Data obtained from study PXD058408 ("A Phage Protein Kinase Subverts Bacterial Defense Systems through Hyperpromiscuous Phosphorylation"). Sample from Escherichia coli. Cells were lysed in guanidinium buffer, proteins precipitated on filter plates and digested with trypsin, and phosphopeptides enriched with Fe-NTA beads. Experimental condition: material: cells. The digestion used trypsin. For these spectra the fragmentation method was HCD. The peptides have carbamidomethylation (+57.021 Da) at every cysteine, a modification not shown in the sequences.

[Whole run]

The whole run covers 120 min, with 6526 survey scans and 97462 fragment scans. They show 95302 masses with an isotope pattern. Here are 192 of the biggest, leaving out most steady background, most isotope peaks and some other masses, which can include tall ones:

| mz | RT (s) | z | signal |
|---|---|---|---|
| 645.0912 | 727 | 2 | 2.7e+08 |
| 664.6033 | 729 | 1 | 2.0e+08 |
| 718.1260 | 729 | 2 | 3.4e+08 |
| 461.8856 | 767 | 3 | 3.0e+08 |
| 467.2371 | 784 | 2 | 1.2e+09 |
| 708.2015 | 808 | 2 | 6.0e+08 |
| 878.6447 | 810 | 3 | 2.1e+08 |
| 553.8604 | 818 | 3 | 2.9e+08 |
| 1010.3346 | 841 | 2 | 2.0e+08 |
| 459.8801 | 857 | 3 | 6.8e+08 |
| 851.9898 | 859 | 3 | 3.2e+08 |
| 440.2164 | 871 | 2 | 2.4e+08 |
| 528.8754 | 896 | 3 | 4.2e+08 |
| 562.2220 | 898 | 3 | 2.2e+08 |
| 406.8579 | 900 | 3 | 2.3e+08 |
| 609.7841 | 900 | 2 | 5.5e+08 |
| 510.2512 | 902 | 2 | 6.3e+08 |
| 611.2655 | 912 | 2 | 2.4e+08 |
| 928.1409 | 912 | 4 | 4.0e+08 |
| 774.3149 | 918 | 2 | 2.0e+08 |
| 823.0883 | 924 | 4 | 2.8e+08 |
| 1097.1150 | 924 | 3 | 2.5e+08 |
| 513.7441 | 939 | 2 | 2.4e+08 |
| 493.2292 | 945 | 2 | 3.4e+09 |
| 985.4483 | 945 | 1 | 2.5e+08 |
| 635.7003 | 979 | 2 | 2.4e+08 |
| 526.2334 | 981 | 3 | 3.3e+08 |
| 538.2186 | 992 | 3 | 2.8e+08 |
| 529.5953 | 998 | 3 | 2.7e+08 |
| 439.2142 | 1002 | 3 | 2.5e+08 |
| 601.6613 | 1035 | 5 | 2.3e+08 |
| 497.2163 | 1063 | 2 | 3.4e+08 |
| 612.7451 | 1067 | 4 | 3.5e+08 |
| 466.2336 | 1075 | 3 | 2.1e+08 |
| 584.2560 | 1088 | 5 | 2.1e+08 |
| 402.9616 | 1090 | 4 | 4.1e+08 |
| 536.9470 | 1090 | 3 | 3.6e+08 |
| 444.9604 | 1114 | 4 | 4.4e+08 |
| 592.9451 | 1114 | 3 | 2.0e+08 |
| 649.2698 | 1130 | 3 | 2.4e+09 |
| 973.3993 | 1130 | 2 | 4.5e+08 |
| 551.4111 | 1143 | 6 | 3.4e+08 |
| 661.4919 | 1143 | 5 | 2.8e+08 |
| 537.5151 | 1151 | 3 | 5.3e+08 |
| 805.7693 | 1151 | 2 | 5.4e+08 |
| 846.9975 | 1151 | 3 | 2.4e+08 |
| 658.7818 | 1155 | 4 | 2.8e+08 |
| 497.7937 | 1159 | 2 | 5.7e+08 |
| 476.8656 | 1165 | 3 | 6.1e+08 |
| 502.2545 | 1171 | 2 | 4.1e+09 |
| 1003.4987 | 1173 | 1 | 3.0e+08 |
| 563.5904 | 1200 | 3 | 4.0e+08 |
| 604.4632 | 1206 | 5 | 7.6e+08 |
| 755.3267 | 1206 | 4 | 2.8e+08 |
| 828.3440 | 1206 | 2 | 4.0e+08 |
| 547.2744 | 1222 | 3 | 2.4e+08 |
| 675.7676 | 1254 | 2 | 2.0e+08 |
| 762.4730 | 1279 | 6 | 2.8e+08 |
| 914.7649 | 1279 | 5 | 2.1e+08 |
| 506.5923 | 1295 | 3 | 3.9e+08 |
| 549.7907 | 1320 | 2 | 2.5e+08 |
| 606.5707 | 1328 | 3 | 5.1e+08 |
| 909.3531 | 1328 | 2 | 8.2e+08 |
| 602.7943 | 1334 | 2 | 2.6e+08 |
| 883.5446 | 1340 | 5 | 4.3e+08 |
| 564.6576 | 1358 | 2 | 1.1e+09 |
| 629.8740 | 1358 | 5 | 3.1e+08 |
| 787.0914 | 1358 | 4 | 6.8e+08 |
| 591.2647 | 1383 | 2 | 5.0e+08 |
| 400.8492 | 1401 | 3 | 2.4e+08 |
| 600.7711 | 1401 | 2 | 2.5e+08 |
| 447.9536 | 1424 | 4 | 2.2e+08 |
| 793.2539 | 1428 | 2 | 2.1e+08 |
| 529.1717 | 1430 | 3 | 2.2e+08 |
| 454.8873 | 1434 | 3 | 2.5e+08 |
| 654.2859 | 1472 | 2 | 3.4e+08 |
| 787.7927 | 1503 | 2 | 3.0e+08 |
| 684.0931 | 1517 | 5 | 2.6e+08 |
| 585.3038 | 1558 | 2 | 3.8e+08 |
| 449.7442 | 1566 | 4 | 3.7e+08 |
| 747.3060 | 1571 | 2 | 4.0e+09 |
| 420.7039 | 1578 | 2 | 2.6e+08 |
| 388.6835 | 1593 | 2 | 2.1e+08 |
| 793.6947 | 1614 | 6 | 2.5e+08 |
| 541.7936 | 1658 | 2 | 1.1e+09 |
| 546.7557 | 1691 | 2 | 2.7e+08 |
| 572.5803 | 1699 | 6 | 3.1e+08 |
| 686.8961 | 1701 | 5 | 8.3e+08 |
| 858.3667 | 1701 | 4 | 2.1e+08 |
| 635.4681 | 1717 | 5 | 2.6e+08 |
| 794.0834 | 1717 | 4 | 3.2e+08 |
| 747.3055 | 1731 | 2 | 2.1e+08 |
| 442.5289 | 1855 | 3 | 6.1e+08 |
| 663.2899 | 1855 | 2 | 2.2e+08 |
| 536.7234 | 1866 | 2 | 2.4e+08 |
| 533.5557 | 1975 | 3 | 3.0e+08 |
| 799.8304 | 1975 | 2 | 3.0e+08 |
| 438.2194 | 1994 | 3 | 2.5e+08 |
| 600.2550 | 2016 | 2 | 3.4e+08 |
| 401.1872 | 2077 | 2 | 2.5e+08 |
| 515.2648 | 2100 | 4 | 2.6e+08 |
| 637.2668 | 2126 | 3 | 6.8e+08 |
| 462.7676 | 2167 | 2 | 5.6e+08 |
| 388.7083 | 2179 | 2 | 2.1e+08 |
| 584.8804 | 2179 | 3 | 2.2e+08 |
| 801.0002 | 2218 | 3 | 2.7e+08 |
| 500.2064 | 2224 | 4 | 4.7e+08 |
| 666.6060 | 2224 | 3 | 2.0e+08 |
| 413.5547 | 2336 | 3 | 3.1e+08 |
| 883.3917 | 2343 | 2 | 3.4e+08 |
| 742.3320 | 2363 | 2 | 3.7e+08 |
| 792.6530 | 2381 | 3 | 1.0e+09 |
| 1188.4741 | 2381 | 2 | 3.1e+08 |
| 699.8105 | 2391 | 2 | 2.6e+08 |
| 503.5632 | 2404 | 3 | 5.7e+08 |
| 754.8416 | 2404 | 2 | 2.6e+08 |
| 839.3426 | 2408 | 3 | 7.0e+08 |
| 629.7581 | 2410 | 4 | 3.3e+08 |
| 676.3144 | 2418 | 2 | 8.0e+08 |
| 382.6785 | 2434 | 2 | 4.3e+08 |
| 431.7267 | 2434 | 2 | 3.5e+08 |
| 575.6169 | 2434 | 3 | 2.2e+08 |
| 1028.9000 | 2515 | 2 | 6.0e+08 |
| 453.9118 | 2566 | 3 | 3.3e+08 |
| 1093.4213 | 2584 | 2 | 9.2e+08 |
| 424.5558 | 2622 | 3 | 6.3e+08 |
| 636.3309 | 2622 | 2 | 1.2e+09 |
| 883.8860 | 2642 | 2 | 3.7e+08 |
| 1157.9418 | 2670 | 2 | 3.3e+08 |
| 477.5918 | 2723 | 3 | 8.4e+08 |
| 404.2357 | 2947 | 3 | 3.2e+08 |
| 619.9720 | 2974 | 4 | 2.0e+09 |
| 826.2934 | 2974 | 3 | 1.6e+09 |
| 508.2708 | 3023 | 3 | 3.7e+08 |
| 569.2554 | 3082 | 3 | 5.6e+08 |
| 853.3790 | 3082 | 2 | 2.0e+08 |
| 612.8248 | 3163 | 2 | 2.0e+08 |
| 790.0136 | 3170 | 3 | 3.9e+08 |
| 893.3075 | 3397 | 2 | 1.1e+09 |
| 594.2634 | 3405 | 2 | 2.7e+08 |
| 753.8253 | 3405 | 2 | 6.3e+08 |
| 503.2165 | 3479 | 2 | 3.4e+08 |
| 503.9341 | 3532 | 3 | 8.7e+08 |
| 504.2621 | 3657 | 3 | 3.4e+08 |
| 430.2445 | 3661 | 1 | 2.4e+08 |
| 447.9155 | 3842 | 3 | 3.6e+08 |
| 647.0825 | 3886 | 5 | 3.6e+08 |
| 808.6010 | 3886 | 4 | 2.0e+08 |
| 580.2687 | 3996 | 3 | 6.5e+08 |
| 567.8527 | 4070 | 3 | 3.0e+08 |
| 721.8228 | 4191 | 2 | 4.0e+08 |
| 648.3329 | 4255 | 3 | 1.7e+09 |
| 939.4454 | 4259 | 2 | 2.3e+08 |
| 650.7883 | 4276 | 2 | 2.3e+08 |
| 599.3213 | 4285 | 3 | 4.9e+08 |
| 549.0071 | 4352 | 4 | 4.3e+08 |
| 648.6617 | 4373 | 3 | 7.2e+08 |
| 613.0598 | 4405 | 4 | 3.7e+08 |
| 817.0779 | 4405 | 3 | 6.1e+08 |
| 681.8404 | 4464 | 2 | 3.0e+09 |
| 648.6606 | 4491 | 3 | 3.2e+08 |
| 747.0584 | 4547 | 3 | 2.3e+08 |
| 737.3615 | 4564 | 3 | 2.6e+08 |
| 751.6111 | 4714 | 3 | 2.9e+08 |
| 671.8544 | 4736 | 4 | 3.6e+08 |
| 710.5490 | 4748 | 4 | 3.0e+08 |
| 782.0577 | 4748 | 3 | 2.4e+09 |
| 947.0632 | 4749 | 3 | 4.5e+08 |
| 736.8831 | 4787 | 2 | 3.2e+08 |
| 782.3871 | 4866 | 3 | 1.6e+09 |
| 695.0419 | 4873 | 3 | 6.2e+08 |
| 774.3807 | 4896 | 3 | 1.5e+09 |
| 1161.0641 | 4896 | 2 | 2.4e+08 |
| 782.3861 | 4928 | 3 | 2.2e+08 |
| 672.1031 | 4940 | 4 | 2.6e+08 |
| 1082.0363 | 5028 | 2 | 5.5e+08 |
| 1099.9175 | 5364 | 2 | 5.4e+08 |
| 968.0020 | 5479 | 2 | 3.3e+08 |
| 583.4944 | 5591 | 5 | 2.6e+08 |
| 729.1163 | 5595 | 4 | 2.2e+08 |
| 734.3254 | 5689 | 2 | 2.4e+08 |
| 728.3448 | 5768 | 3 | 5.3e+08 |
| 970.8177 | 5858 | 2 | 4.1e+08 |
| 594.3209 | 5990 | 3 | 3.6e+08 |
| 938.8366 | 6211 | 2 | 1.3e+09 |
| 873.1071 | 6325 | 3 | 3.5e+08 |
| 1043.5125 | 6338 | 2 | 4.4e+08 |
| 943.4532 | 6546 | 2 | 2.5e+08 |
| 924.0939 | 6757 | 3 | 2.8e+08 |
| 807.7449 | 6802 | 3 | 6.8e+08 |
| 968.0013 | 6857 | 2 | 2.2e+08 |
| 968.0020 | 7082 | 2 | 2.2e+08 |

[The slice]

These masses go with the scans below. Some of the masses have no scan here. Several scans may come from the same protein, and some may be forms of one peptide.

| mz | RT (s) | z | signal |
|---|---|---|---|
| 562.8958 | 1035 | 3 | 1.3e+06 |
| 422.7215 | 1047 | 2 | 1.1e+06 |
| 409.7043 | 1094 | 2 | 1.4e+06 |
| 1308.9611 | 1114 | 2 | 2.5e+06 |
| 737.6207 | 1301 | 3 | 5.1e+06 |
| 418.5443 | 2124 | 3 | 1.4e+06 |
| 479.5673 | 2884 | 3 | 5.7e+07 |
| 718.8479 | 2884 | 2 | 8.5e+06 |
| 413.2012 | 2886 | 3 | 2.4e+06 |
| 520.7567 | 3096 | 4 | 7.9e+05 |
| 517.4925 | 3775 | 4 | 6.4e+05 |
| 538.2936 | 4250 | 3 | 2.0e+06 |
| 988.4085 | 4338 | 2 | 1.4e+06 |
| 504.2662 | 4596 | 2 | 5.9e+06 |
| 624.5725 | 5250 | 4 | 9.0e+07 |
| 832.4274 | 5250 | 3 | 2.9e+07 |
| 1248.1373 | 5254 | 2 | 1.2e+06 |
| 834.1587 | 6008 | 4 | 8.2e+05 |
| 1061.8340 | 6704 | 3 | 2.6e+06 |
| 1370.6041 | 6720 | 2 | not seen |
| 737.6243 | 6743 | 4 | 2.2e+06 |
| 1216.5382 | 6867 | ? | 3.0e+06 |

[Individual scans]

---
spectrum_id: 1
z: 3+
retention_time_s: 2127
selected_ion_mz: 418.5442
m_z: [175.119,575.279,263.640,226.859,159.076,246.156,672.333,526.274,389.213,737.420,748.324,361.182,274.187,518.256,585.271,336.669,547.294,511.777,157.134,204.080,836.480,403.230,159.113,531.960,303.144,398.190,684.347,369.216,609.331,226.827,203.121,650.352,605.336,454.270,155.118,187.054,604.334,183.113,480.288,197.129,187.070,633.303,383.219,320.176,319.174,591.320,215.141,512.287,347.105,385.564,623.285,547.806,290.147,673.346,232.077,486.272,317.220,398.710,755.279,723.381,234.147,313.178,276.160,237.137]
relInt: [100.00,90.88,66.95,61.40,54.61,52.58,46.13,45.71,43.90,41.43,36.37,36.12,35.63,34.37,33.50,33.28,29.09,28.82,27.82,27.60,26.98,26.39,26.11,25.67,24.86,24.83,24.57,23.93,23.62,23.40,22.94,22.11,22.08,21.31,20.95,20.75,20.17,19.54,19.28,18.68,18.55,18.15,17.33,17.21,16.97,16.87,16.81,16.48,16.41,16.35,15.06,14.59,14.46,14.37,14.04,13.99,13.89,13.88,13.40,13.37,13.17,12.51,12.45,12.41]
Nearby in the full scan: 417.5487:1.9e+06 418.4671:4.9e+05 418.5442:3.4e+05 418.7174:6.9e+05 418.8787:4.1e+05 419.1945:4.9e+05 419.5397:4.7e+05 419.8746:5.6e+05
Annotated peaks: [(317.220, "y3"), (159.113, "y3^2+"), (480.288, "y4"), (609.331, "y5"), (737.420, "y6"), (369.216, "y6^2+"), (836.480, "y7"), (454.270, "y8^2+"), (511.777, "y9^2+"), (547.294, "y10^2+"), (232.077, "b2"), (347.105, "b3"), (591.320, "y5-H2O"), (204.080, "a2")]
Candidate sequences:
#1 CADAVKEYGIK (very high)

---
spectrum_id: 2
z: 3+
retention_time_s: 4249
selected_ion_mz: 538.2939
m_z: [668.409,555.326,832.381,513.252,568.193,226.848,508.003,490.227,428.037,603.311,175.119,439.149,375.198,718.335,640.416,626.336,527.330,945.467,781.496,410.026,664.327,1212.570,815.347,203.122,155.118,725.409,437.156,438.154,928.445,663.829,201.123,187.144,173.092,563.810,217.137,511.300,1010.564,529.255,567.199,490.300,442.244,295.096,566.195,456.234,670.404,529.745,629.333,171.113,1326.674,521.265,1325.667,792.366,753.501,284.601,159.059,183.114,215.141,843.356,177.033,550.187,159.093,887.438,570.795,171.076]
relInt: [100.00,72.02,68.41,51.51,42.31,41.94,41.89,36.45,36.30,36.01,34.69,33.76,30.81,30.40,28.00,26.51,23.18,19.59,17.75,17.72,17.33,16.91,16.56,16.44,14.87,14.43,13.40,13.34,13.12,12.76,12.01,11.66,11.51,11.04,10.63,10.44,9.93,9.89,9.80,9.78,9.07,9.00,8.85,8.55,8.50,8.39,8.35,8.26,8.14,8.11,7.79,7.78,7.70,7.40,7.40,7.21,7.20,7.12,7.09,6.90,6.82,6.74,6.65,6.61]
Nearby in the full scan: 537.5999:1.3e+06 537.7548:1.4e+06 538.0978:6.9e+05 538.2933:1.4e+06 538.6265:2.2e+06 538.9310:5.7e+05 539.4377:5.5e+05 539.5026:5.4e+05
Annotated peaks: [(175.119, "y1"), (375.198, "y3"), (490.227, "y4"), (603.311, "y5"), (718.335, "y6"), (832.381, "y7"), (945.467, "y8"), (442.244, "b4"), (555.326, "b5"), (668.409, "b6"), (781.496, "b7"), (1010.564, "b9"), (815.347, "y7-NH3"), (928.445, "y8-NH3"), (521.265, "y9-NH3^2+"), (527.330, "a5"), (640.416, "a6"), (753.501, "a7"), (187.144, "int. TI-CO"), (215.141, "int. TI")]
Candidate sequences:
#1 SRPTIIINDLDAER (very high)

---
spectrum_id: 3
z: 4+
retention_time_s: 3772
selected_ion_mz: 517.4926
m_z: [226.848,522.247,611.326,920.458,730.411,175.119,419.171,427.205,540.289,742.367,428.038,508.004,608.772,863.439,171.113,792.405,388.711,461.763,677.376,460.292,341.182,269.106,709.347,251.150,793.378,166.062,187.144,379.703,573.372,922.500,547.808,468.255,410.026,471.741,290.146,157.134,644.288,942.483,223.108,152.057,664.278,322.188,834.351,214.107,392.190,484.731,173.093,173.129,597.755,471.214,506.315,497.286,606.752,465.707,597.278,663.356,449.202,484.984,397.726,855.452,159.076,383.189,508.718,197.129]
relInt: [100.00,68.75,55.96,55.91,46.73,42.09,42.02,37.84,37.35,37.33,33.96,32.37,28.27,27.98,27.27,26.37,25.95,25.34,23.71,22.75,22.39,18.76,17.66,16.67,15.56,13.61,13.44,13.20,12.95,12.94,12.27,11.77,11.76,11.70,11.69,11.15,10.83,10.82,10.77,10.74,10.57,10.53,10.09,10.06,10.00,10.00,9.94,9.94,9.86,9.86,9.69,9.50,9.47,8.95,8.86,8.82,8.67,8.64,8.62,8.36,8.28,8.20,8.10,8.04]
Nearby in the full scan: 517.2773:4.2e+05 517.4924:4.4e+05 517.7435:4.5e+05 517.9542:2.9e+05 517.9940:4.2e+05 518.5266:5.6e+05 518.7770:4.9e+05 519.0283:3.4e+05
Annotated peaks: [(175.119, "y1"), (290.146, "y2"), (427.205, "y3"), (214.107, "y3^2+"), (540.289, "y4"), (611.326, "y5"), (742.367, "y6"), (855.452, "y7"), (942.483, "y8"), (471.741, "y8^2+"), (484.731, "y16^4+"), (269.106, "b2"), (606.752, "b10^2+"), (322.188, "int. ALH"), (484.984, "y16^4+ isotope")]
Candidate sequences:
#1 MHDKYSYEASLMALHDR (very high)

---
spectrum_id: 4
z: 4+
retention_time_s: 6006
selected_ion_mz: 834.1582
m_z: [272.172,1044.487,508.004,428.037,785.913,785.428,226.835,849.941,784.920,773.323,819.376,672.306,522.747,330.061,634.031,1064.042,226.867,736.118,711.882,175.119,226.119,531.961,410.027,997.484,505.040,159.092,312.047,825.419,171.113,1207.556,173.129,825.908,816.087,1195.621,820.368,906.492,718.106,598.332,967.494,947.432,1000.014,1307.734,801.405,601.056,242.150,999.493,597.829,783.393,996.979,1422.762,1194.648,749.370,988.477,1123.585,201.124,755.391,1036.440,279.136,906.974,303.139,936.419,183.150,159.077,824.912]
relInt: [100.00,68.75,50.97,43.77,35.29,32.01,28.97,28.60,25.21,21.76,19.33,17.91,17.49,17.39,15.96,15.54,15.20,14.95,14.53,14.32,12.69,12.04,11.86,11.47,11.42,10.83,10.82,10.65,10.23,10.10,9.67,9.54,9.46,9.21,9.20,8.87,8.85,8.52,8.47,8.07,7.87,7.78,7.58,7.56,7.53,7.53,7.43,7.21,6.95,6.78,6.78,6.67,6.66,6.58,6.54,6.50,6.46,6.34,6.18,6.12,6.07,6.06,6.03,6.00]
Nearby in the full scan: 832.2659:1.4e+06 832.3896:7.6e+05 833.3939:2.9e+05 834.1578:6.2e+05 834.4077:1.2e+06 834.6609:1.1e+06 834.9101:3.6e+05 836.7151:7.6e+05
Annotated peaks: [(175.119, "y1"), (272.172, "y2"), (672.306, "y6"), (819.376, "y7"), (947.432, "y8"), (1044.487, "y9"), (522.747, "y9^2+"), (1207.556, "y10"), (1194.648, "b11"), (597.829, "b11^2+"), (1307.734, "b12"), (1422.762, "b13"), (711.882, "b13^2+"), (849.941, "b15^2+"), (1064.042, "b19^2+"), (171.113, "int. GL"), (226.119, "int. PQ"), (242.150, "int. GLA"), (598.332, "b11^2+ isotope")]
Candidate sequences:
#1 VKPIRDEDGLAIDFEIEGEYPQFGNNDPR (very high)

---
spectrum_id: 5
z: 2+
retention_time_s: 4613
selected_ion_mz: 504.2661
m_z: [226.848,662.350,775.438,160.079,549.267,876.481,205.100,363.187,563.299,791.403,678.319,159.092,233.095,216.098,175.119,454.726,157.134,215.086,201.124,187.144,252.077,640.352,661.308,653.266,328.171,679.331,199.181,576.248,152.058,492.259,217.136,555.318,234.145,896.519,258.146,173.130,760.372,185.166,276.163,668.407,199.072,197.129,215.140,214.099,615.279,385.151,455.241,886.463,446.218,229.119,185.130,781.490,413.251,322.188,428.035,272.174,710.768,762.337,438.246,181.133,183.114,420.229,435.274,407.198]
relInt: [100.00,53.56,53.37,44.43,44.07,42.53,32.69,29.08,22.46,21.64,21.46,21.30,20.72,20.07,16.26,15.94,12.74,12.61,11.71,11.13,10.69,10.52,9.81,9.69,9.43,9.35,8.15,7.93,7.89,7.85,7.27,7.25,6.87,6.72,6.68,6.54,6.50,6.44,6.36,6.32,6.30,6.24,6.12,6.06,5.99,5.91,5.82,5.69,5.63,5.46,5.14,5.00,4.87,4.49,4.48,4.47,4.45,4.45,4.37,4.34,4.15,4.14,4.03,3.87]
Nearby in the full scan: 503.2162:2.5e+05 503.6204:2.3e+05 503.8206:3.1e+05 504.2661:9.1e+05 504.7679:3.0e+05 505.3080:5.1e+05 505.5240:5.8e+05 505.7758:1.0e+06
Annotated peaks: [(363.187, "y3"), (549.267, "y4"), (662.350, "y5"), (775.438, "y6"), (876.481, "y7"), (233.095, "b2"), (258.146, "y2-H2O"), (215.086, "b2-H2O"), (328.171, "b3-H2O"), (205.100, "a2"), (413.251, "int. ILW"), (159.092, "imm(W)")]
Candidate sequences:
#1 MTILWSEK (very high)

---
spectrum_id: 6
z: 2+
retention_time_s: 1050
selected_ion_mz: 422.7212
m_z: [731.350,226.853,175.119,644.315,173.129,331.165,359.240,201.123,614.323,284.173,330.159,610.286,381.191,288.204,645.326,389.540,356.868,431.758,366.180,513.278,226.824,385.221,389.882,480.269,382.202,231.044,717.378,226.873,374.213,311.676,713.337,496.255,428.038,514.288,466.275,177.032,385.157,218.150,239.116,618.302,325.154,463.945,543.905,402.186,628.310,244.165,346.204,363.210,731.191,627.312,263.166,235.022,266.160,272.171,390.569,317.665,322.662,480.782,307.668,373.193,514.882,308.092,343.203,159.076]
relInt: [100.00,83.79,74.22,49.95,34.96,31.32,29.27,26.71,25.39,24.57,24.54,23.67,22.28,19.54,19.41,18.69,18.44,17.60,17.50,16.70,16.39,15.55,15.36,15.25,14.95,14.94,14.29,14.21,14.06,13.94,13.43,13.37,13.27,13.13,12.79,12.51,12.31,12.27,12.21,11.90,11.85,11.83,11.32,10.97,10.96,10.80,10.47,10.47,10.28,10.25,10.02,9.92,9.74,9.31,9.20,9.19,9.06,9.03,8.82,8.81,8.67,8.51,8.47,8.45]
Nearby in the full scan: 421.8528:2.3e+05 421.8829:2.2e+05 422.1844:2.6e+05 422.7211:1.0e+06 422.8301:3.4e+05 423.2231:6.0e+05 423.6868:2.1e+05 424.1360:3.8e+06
Annotated peaks: [(284.173, "y2"), (385.221, "y3"), (513.278, "y4"), (644.315, "y5"), (322.662, "y5^2+"), (731.350, "y6"), (366.180, "y6^2+"), (201.123, "b2"), (266.160, "y2-H2O"), (496.255, "y4-NH3"), (713.337, "y6-H2O"), (173.129, "a2")]
Candidate sequences:
#1 LSMQTHK (very high)

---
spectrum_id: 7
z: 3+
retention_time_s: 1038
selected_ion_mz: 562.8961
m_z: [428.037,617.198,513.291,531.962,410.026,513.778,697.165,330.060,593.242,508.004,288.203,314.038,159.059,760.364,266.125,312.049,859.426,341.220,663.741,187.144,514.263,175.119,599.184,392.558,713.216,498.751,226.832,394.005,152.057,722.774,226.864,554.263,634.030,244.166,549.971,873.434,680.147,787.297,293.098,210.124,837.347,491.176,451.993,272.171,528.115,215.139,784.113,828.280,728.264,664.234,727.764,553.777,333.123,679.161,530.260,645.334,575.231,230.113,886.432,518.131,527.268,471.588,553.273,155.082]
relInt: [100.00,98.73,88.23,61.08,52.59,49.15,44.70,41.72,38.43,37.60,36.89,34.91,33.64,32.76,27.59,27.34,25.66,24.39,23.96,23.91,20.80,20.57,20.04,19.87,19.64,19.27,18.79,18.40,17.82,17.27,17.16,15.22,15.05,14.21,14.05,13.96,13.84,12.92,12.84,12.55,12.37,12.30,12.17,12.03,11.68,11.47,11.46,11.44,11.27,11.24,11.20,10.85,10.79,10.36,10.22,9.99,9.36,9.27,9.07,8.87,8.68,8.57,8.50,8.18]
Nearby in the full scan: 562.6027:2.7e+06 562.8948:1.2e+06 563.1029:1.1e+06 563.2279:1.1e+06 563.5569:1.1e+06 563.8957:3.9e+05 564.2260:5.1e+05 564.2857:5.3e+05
Annotated peaks: -
Candidate sequences: not identified

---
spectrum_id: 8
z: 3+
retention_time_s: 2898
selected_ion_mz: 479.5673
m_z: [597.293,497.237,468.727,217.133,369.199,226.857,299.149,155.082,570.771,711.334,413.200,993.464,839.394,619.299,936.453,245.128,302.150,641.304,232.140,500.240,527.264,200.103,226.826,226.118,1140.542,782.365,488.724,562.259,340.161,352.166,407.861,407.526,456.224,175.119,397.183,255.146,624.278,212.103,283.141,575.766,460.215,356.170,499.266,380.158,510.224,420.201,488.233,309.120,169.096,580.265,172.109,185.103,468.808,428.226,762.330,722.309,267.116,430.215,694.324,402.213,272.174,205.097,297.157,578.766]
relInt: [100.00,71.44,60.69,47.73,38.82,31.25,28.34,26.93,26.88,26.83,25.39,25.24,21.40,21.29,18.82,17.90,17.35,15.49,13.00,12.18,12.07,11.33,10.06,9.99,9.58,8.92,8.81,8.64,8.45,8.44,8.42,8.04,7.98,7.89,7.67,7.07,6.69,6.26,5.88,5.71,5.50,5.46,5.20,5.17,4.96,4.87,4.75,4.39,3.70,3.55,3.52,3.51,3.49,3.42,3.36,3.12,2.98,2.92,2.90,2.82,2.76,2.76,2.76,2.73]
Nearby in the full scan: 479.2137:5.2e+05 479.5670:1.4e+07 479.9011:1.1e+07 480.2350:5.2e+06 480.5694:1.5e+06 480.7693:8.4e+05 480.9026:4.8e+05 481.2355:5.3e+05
Annotated peaks: [(175.119, "y1"), (232.140, "y2"), (369.199, "y3"), (185.103, "y3^2+"), (500.240, "y4"), (597.293, "y5"), (299.149, "y5^2+"), (711.334, "y6"), (356.170, "y6^2+"), (782.365, "y7"), (839.394, "y8"), (420.201, "y8^2+"), (936.453, "y9"), (468.727, "y9^2+"), (993.464, "y10"), (497.237, "y10^2+"), (1140.542, "y11"), (570.771, "y11^2+"), (619.299, "y12^2+"), (413.200, "y12^3+"), (200.103, "b3"), (297.157, "b4"), (580.265, "y5-NH3"), (460.215, "y9-NH3^2+"), (488.724, "y10-NH3^2+"), (562.259, "y11-NH3^2+"), (172.109, "a3"), (155.082, "int. GP"), (169.096, "int. AP"), (205.097, "int. FG"), (212.103, "int. NP"), (217.133, "int. PF-CO"), (226.118, "int. GAP"), (245.128, "int. PF"), (283.141, "int. ANP"), (302.150, "int. PFG"), (340.161, "int. PGAN"), (456.224, "int. PFGPG"), (527.264, "int. PFGPGA")]
Candidate sequences:
#1 AGAPFGPGANPMHGR (very high)

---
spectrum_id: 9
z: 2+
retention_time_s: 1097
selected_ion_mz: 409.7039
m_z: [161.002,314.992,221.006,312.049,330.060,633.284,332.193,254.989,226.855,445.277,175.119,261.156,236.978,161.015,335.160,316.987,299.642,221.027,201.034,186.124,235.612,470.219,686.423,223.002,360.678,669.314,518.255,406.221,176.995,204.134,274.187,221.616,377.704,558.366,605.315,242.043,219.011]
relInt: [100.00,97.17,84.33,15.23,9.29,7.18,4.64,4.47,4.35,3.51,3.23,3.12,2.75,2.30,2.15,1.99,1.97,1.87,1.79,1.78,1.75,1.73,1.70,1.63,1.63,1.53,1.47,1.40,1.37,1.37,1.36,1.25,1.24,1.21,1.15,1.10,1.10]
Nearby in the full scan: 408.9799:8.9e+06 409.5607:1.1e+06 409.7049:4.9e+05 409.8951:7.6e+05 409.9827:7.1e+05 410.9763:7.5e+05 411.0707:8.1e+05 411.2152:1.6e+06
Annotated peaks: [(175.119, "y1"), (274.187, "y2"), (518.255, "y4"), (633.284, "y5"), (186.124, "b2")]
Candidate sequences:
#1 GKDDEVR (low)

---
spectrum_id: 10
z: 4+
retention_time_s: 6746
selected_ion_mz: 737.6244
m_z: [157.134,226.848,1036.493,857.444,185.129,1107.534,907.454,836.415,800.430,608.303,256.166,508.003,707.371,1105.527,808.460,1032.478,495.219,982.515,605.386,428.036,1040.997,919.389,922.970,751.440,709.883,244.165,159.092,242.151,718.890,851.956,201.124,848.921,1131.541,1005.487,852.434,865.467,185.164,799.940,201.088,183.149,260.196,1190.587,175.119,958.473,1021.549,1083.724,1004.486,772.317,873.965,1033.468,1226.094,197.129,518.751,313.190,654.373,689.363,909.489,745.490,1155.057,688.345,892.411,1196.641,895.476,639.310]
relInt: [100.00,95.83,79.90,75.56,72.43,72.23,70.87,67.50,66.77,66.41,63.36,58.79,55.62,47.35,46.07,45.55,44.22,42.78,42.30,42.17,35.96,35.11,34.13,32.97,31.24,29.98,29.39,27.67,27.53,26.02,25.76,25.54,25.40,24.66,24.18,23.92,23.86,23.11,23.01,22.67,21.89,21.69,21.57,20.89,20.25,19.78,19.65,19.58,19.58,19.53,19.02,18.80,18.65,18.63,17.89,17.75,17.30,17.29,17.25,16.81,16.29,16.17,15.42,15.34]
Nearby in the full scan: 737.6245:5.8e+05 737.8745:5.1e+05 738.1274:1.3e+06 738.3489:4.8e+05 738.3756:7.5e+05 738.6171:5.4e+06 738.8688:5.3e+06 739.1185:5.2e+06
Annotated peaks: [(244.165, "y2"), (895.476, "y7"), (982.515, "y8"), (1196.641, "y10"), (1040.997, "y17^2+"), (1105.527, "y18^2+"), (1155.057, "y19^2+"), (1190.587, "y20^2+"), (1226.094, "y21^2+"), (185.129, "b2"), (256.166, "b3"), (1032.478, "y17-NH3^2+"), (157.134, "a2"), (242.151, "int. AAV"), (313.190, "int. ALQ"), (159.092, "imm(W)")]
Candidate sequences:
#1 ALALQAAVEGCVNHMWTISCLQLHPK (high)

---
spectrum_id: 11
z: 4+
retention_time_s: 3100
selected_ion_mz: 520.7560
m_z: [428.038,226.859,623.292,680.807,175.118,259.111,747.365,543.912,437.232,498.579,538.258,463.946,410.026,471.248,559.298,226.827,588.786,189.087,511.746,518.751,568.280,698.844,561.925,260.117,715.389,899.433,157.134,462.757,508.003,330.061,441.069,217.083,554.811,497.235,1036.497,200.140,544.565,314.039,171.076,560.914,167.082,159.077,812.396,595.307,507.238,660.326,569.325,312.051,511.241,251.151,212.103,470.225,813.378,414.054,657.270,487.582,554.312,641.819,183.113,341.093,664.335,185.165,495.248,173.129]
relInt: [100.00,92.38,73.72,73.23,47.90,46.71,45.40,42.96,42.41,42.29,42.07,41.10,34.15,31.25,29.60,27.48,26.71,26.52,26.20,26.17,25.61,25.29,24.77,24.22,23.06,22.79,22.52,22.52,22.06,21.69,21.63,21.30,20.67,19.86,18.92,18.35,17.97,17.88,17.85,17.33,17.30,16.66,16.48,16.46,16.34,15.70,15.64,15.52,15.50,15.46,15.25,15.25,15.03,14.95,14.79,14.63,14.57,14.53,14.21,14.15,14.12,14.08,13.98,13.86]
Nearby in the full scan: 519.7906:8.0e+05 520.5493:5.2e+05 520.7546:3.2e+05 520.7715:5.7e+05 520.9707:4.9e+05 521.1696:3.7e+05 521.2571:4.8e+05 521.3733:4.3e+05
Annotated peaks: [(175.118, "y1"), (569.325, "y5"), (812.396, "y7"), (899.433, "y8"), (1036.497, "y9"), (518.751, "y9^2+"), (568.280, "y10^2+"), (641.819, "y11^2+"), (698.844, "y12^2+"), (747.365, "y13^2+"), (498.579, "y13^3+"), (497.235, "b5-H2O")]
Candidate sequences:
#1 QESGIAPNFVHSQDGSHLR as its M+1 isotope (very high)

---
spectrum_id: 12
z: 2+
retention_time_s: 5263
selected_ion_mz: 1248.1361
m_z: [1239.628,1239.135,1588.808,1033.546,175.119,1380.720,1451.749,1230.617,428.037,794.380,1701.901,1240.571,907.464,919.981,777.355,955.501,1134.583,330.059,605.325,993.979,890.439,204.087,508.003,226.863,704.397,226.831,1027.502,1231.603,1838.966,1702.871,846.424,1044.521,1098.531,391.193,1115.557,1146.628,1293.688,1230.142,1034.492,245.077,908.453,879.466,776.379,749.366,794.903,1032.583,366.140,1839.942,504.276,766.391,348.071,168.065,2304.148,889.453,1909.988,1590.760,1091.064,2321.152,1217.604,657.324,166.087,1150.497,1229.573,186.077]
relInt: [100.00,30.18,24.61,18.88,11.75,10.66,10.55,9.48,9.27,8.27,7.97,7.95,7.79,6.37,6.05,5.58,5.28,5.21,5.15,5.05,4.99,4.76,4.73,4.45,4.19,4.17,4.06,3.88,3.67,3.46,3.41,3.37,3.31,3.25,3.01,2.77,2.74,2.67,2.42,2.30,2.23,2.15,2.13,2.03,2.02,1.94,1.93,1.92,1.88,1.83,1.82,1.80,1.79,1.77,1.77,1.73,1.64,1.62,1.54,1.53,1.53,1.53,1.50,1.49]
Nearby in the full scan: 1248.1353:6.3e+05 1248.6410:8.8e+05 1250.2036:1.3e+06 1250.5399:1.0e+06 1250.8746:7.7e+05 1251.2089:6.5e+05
Annotated peaks: [(175.119, "y1"), (391.193, "y3"), (504.276, "y4"), (605.325, "y5"), (704.397, "y6"), (1032.583, "y9"), (1146.628, "y10"), (1293.688, "y11"), (1380.720, "y12"), (1451.749, "y13"), (1588.808, "y14"), (794.903, "y14^2+"), (1701.901, "y15"), (1838.966, "y16"), (919.981, "y16^2+"), (1909.988, "y17"), (955.501, "y17^2+"), (1033.546, "y19^2+"), (1091.064, "y20^2+"), (1134.583, "y21^2+"), (657.324, "b7"), (794.380, "b8"), (907.464, "b9"), (1044.521, "b10"), (1115.557, "b11"), (2321.152, "b22"), (776.379, "b8-H2O"), (777.355, "b8-NH3"), (889.453, "b9-H2O"), (890.439, "b9-NH3"), (1027.502, "b10-NH3"), (1098.531, "b11-NH3"), (2304.148, "b22-NH3"), (766.391, "a8"), (879.466, "a9"), (1239.135, "precursor-H2O^2+"), (1239.628, "precursor-NH3^2+")]
Candidate sequences:
#1 QVSDGVAHIHASFNNTIVTITDR (very high)

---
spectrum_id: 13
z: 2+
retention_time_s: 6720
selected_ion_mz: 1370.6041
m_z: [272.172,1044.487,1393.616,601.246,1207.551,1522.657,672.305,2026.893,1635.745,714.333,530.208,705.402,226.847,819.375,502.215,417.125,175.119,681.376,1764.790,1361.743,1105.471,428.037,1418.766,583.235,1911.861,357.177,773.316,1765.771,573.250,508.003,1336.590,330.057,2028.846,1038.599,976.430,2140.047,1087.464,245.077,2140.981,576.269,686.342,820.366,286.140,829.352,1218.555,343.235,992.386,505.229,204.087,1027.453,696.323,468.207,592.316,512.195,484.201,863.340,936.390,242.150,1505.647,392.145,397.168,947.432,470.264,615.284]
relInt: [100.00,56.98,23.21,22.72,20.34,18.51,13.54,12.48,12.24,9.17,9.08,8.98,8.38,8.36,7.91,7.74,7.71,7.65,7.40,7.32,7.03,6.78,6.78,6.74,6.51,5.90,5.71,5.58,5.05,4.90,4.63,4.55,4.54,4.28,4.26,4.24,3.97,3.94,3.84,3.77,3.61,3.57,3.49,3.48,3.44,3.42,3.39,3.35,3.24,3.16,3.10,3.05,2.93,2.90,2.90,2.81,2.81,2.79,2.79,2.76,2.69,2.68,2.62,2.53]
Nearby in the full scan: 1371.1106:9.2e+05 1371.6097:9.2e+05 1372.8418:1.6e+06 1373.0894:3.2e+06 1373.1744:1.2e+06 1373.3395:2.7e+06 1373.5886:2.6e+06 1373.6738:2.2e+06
Relative to scan 4, this peptide measures about 593.41 Da lighter. The peaks in common include scan 4's y1, y2, y6, y7, y8, y9 and y10. Shifted by that mass: scan 4's b11 to 601.246 (b6 here), b12 to 714.333 (b7 here), b13 to 829.352 (b8 here).
Annotated peaks: [(175.119, "y1"), (272.172, "y2"), (615.284, "y5"), (672.305, "y6"), (819.375, "y7"), (947.432, "y8"), (1044.487, "y9"), (1207.551, "y10"), (1336.590, "y11"), (1393.616, "y12"), (1522.657, "y13"), (1635.745, "y14"), (1764.790, "y15"), (1911.861, "y16"), (2026.893, "y17"), (245.077, "b2"), (417.125, "b4"), (530.208, "b5"), (601.246, "b6"), (714.333, "b7"), (829.352, "b8"), (976.430, "b9"), (1105.471, "b10"), (1218.555, "b11"), (1027.453, "y9-NH3"), (512.195, "b5-H2O"), (583.235, "b6-H2O"), (696.323, "b7-H2O"), (1087.464, "b10-H2O"), (502.215, "a5"), (573.250, "a6"), (242.150, "int. GLA"), (286.140, "int. DGL"), (357.177, "int. DGLA"), (392.145, "int. DFE"), (505.229, "int. IDFE")]
Candidate sequences:
#1 DEDGLAIDFEIEGEYPQFGNNDPR (very high)

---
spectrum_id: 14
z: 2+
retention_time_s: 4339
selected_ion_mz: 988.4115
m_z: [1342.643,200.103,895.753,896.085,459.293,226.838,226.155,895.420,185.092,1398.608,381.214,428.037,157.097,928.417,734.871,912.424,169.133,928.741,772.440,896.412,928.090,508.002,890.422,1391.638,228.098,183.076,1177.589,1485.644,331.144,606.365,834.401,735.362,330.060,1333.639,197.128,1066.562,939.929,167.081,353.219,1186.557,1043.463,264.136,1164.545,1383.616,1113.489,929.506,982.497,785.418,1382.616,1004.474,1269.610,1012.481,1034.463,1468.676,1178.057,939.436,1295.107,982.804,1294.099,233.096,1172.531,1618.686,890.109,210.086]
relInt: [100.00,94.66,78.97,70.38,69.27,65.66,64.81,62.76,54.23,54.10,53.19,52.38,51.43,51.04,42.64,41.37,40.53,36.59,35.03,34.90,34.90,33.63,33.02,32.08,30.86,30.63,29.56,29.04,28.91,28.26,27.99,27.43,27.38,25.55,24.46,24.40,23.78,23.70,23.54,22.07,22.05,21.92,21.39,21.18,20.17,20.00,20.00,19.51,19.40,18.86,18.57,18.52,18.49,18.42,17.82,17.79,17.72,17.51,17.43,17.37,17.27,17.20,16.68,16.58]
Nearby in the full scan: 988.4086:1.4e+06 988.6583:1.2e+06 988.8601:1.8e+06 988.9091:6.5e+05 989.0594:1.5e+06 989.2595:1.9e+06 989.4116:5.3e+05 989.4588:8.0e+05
Annotated peaks: [(912.424, "y8"), (1043.463, "y9"), (1398.608, "y12"), (1485.644, "y13"), (200.103, "b2"), (331.144, "b3"), (183.076, "b2-NH3")]
Candidate sequences:
#1 AQMCSPEEMPHDVVTMN (moderate)

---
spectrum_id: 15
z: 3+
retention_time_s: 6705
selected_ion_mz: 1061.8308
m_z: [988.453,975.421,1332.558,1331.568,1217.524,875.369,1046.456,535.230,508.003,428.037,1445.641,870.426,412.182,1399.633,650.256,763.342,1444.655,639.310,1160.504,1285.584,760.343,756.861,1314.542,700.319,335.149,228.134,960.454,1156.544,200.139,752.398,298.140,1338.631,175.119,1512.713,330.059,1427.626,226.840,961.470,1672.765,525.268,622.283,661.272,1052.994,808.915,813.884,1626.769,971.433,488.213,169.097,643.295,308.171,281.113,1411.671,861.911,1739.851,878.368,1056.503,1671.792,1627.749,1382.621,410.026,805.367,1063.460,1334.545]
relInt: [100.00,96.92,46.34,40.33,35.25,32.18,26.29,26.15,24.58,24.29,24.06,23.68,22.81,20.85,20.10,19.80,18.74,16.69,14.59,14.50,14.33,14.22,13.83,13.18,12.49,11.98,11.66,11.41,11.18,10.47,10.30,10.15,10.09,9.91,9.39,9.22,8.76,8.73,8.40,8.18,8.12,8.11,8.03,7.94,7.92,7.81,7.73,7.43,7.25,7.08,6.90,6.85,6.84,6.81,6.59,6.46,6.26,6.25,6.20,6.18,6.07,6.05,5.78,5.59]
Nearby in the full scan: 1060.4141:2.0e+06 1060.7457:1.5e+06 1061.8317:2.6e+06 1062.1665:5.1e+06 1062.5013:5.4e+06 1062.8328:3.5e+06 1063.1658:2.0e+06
Annotated peaks: [(175.119, "y1"), (335.149, "y2"), (535.230, "y4"), (650.256, "y5"), (763.342, "y6"), (878.368, "y7"), (975.421, "y8"), (488.213, "y8^2+"), (1046.456, "y9"), (1160.504, "y10"), (1217.524, "y11"), (1331.568, "y12"), (1444.655, "y13"), (1671.792, "y15"), (661.272, "b5"), (760.343, "b6"), (875.369, "b7"), (988.453, "b8"), (1156.544, "b10"), (1285.584, "b11"), (643.295, "b11^2+"), (1399.633, "b12"), (700.319, "b12^2+"), (1512.713, "b13"), (756.861, "b13^2+"), (1626.769, "b14"), (813.884, "b14^2+"), (1739.851, "b15"), (870.426, "b15^2+"), (1314.542, "y12-NH3"), (1427.626, "y13-NH3"), (971.433, "b8-NH3"), (805.367, "b14-NH3^2+"), (861.911, "b15-NH3^2+"), (960.454, "a8"), (169.097, "int. PA"), (200.139, "int. NI-CO"), (228.134, "int. NI"), (298.140, "int. PAE"), (412.182, "int. PAEN"), (525.268, "int. PAENI"), (639.310, "int. PAENIN")]
Candidate sequences:
#1 NFFDHVDIPAENINLLNGNAPDIDAECR (very high)

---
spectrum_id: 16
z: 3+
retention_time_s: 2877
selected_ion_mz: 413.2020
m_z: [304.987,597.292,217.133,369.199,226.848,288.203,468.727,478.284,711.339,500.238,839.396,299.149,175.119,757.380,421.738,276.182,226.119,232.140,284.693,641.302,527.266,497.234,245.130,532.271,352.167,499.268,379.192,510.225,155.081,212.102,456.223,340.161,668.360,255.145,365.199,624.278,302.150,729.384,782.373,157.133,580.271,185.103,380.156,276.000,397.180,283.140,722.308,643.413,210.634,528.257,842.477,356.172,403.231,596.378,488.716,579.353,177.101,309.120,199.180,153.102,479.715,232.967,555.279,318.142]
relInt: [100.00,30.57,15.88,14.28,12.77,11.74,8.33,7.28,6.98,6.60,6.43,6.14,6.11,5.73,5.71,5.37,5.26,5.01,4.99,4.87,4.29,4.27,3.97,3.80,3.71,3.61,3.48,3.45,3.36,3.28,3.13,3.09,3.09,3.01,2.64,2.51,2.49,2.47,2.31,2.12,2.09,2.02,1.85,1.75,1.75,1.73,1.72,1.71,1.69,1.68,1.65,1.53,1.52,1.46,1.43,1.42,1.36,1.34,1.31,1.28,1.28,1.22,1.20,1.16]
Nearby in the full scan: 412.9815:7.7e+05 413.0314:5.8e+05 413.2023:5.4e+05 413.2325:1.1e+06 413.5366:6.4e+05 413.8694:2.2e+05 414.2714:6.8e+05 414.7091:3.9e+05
Compared with scan 8, this peptide measures about 199.10 Da lighter. Recurring here: that scan's y5, y5^2+, y6, y6^2+, y7, y8, y9^2+ and y10^2+.
Annotated peaks: [(175.119, "y1"), (232.140, "y2"), (369.199, "y3"), (185.103, "y3^2+"), (500.238, "y4"), (597.292, "y5"), (299.149, "y5^2+"), (711.339, "y6"), (356.172, "y6^2+"), (782.373, "y7"), (839.396, "y8"), (468.727, "y9^2+"), (497.234, "y10^2+"), (245.130, "b2"), (302.150, "b3"), (456.223, "b5"), (527.266, "b6"), (641.302, "b7"), (580.271, "y5-NH3"), (624.278, "b7-NH3"), (217.133, "a2"), (499.268, "a6"), (212.102, "int. GPG"), (226.119, "int. PGA"), (283.140, "int. ANP"), (340.161, "int. PGAN")]
Candidate sequences:
#1 PFGPGANPMHGR (very high)

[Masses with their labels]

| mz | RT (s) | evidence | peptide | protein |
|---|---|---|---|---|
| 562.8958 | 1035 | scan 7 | unassigned | - |
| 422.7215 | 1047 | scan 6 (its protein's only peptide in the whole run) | LSMQTHK | queE (rests on one peptide) |
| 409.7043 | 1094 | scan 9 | GKDDEVR (uncertain) | pflB, if the peptide is right |
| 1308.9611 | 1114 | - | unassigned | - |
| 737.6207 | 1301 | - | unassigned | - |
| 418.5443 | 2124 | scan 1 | CADAVKEYGIK | rpsK |
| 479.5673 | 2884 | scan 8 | AGAPFGPGANPMHGR | pflB |
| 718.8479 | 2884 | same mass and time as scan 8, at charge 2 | AGAPFGPGANPMHGR | pflB |
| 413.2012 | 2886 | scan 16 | PFGPGANPMHGR | pflB |
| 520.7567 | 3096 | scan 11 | QESGIAPNFVHSQDGSHLR as its M+1 isotope | - |
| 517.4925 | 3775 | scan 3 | MHDKYSYEASLMALHDR | pflB (or a close relative) |
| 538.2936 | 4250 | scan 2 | SRPTIIINDLDAER | rnk |
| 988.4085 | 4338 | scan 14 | AQMCSPEEMPHDVVTMN (uncertain) | rnk, if the peptide is right |
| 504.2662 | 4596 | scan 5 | MTILWSEK | pflB |
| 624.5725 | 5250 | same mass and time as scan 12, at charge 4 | QVSDGVAHIHASFNNTIVTITDR | rpsK |
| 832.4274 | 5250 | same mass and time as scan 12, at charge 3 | QVSDGVAHIHASFNNTIVTITDR | rpsK |
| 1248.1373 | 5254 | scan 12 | QVSDGVAHIHASFNNTIVTITDR | rpsK |
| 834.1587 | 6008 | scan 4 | VKPIRDEDGLAIDFEIEGEYPQFGNNDPR | pflB |
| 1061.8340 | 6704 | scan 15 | NFFDHVDIPAENINLLNGNAPDIDAECR | nagB |
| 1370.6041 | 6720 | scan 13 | DEDGLAIDFEIEGEYPQFGNNDPR | pflB |
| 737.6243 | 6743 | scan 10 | ALALQAAVEGCVNHMWTISCLQLHPK | nagB |
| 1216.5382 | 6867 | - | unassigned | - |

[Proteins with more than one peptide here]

- Scans 1 and 12: 2 peptides of Small ribosomal subunit protein uS11 (rpsK, P0A7S1). These scans cover residues 15-37 and 70-80 of its 129 residues.
- Scans 3, 4, 5, 8, 13 and 16: 6 peptides of Formate acetyltransferase 1 (pflB, P09373). These scans cover residues 372-379, 501-517, 545-573 and 626-640 of its 760 residues. 1 of the peptides could also come from a close relative. Scan 9 may belong here too.
- Scans 10 and 15: 2 peptides of Glucosamine-6-phosphate deaminase (nagB, P0A760). These scans cover residues 92-119 and 209-234 of its 266 residues.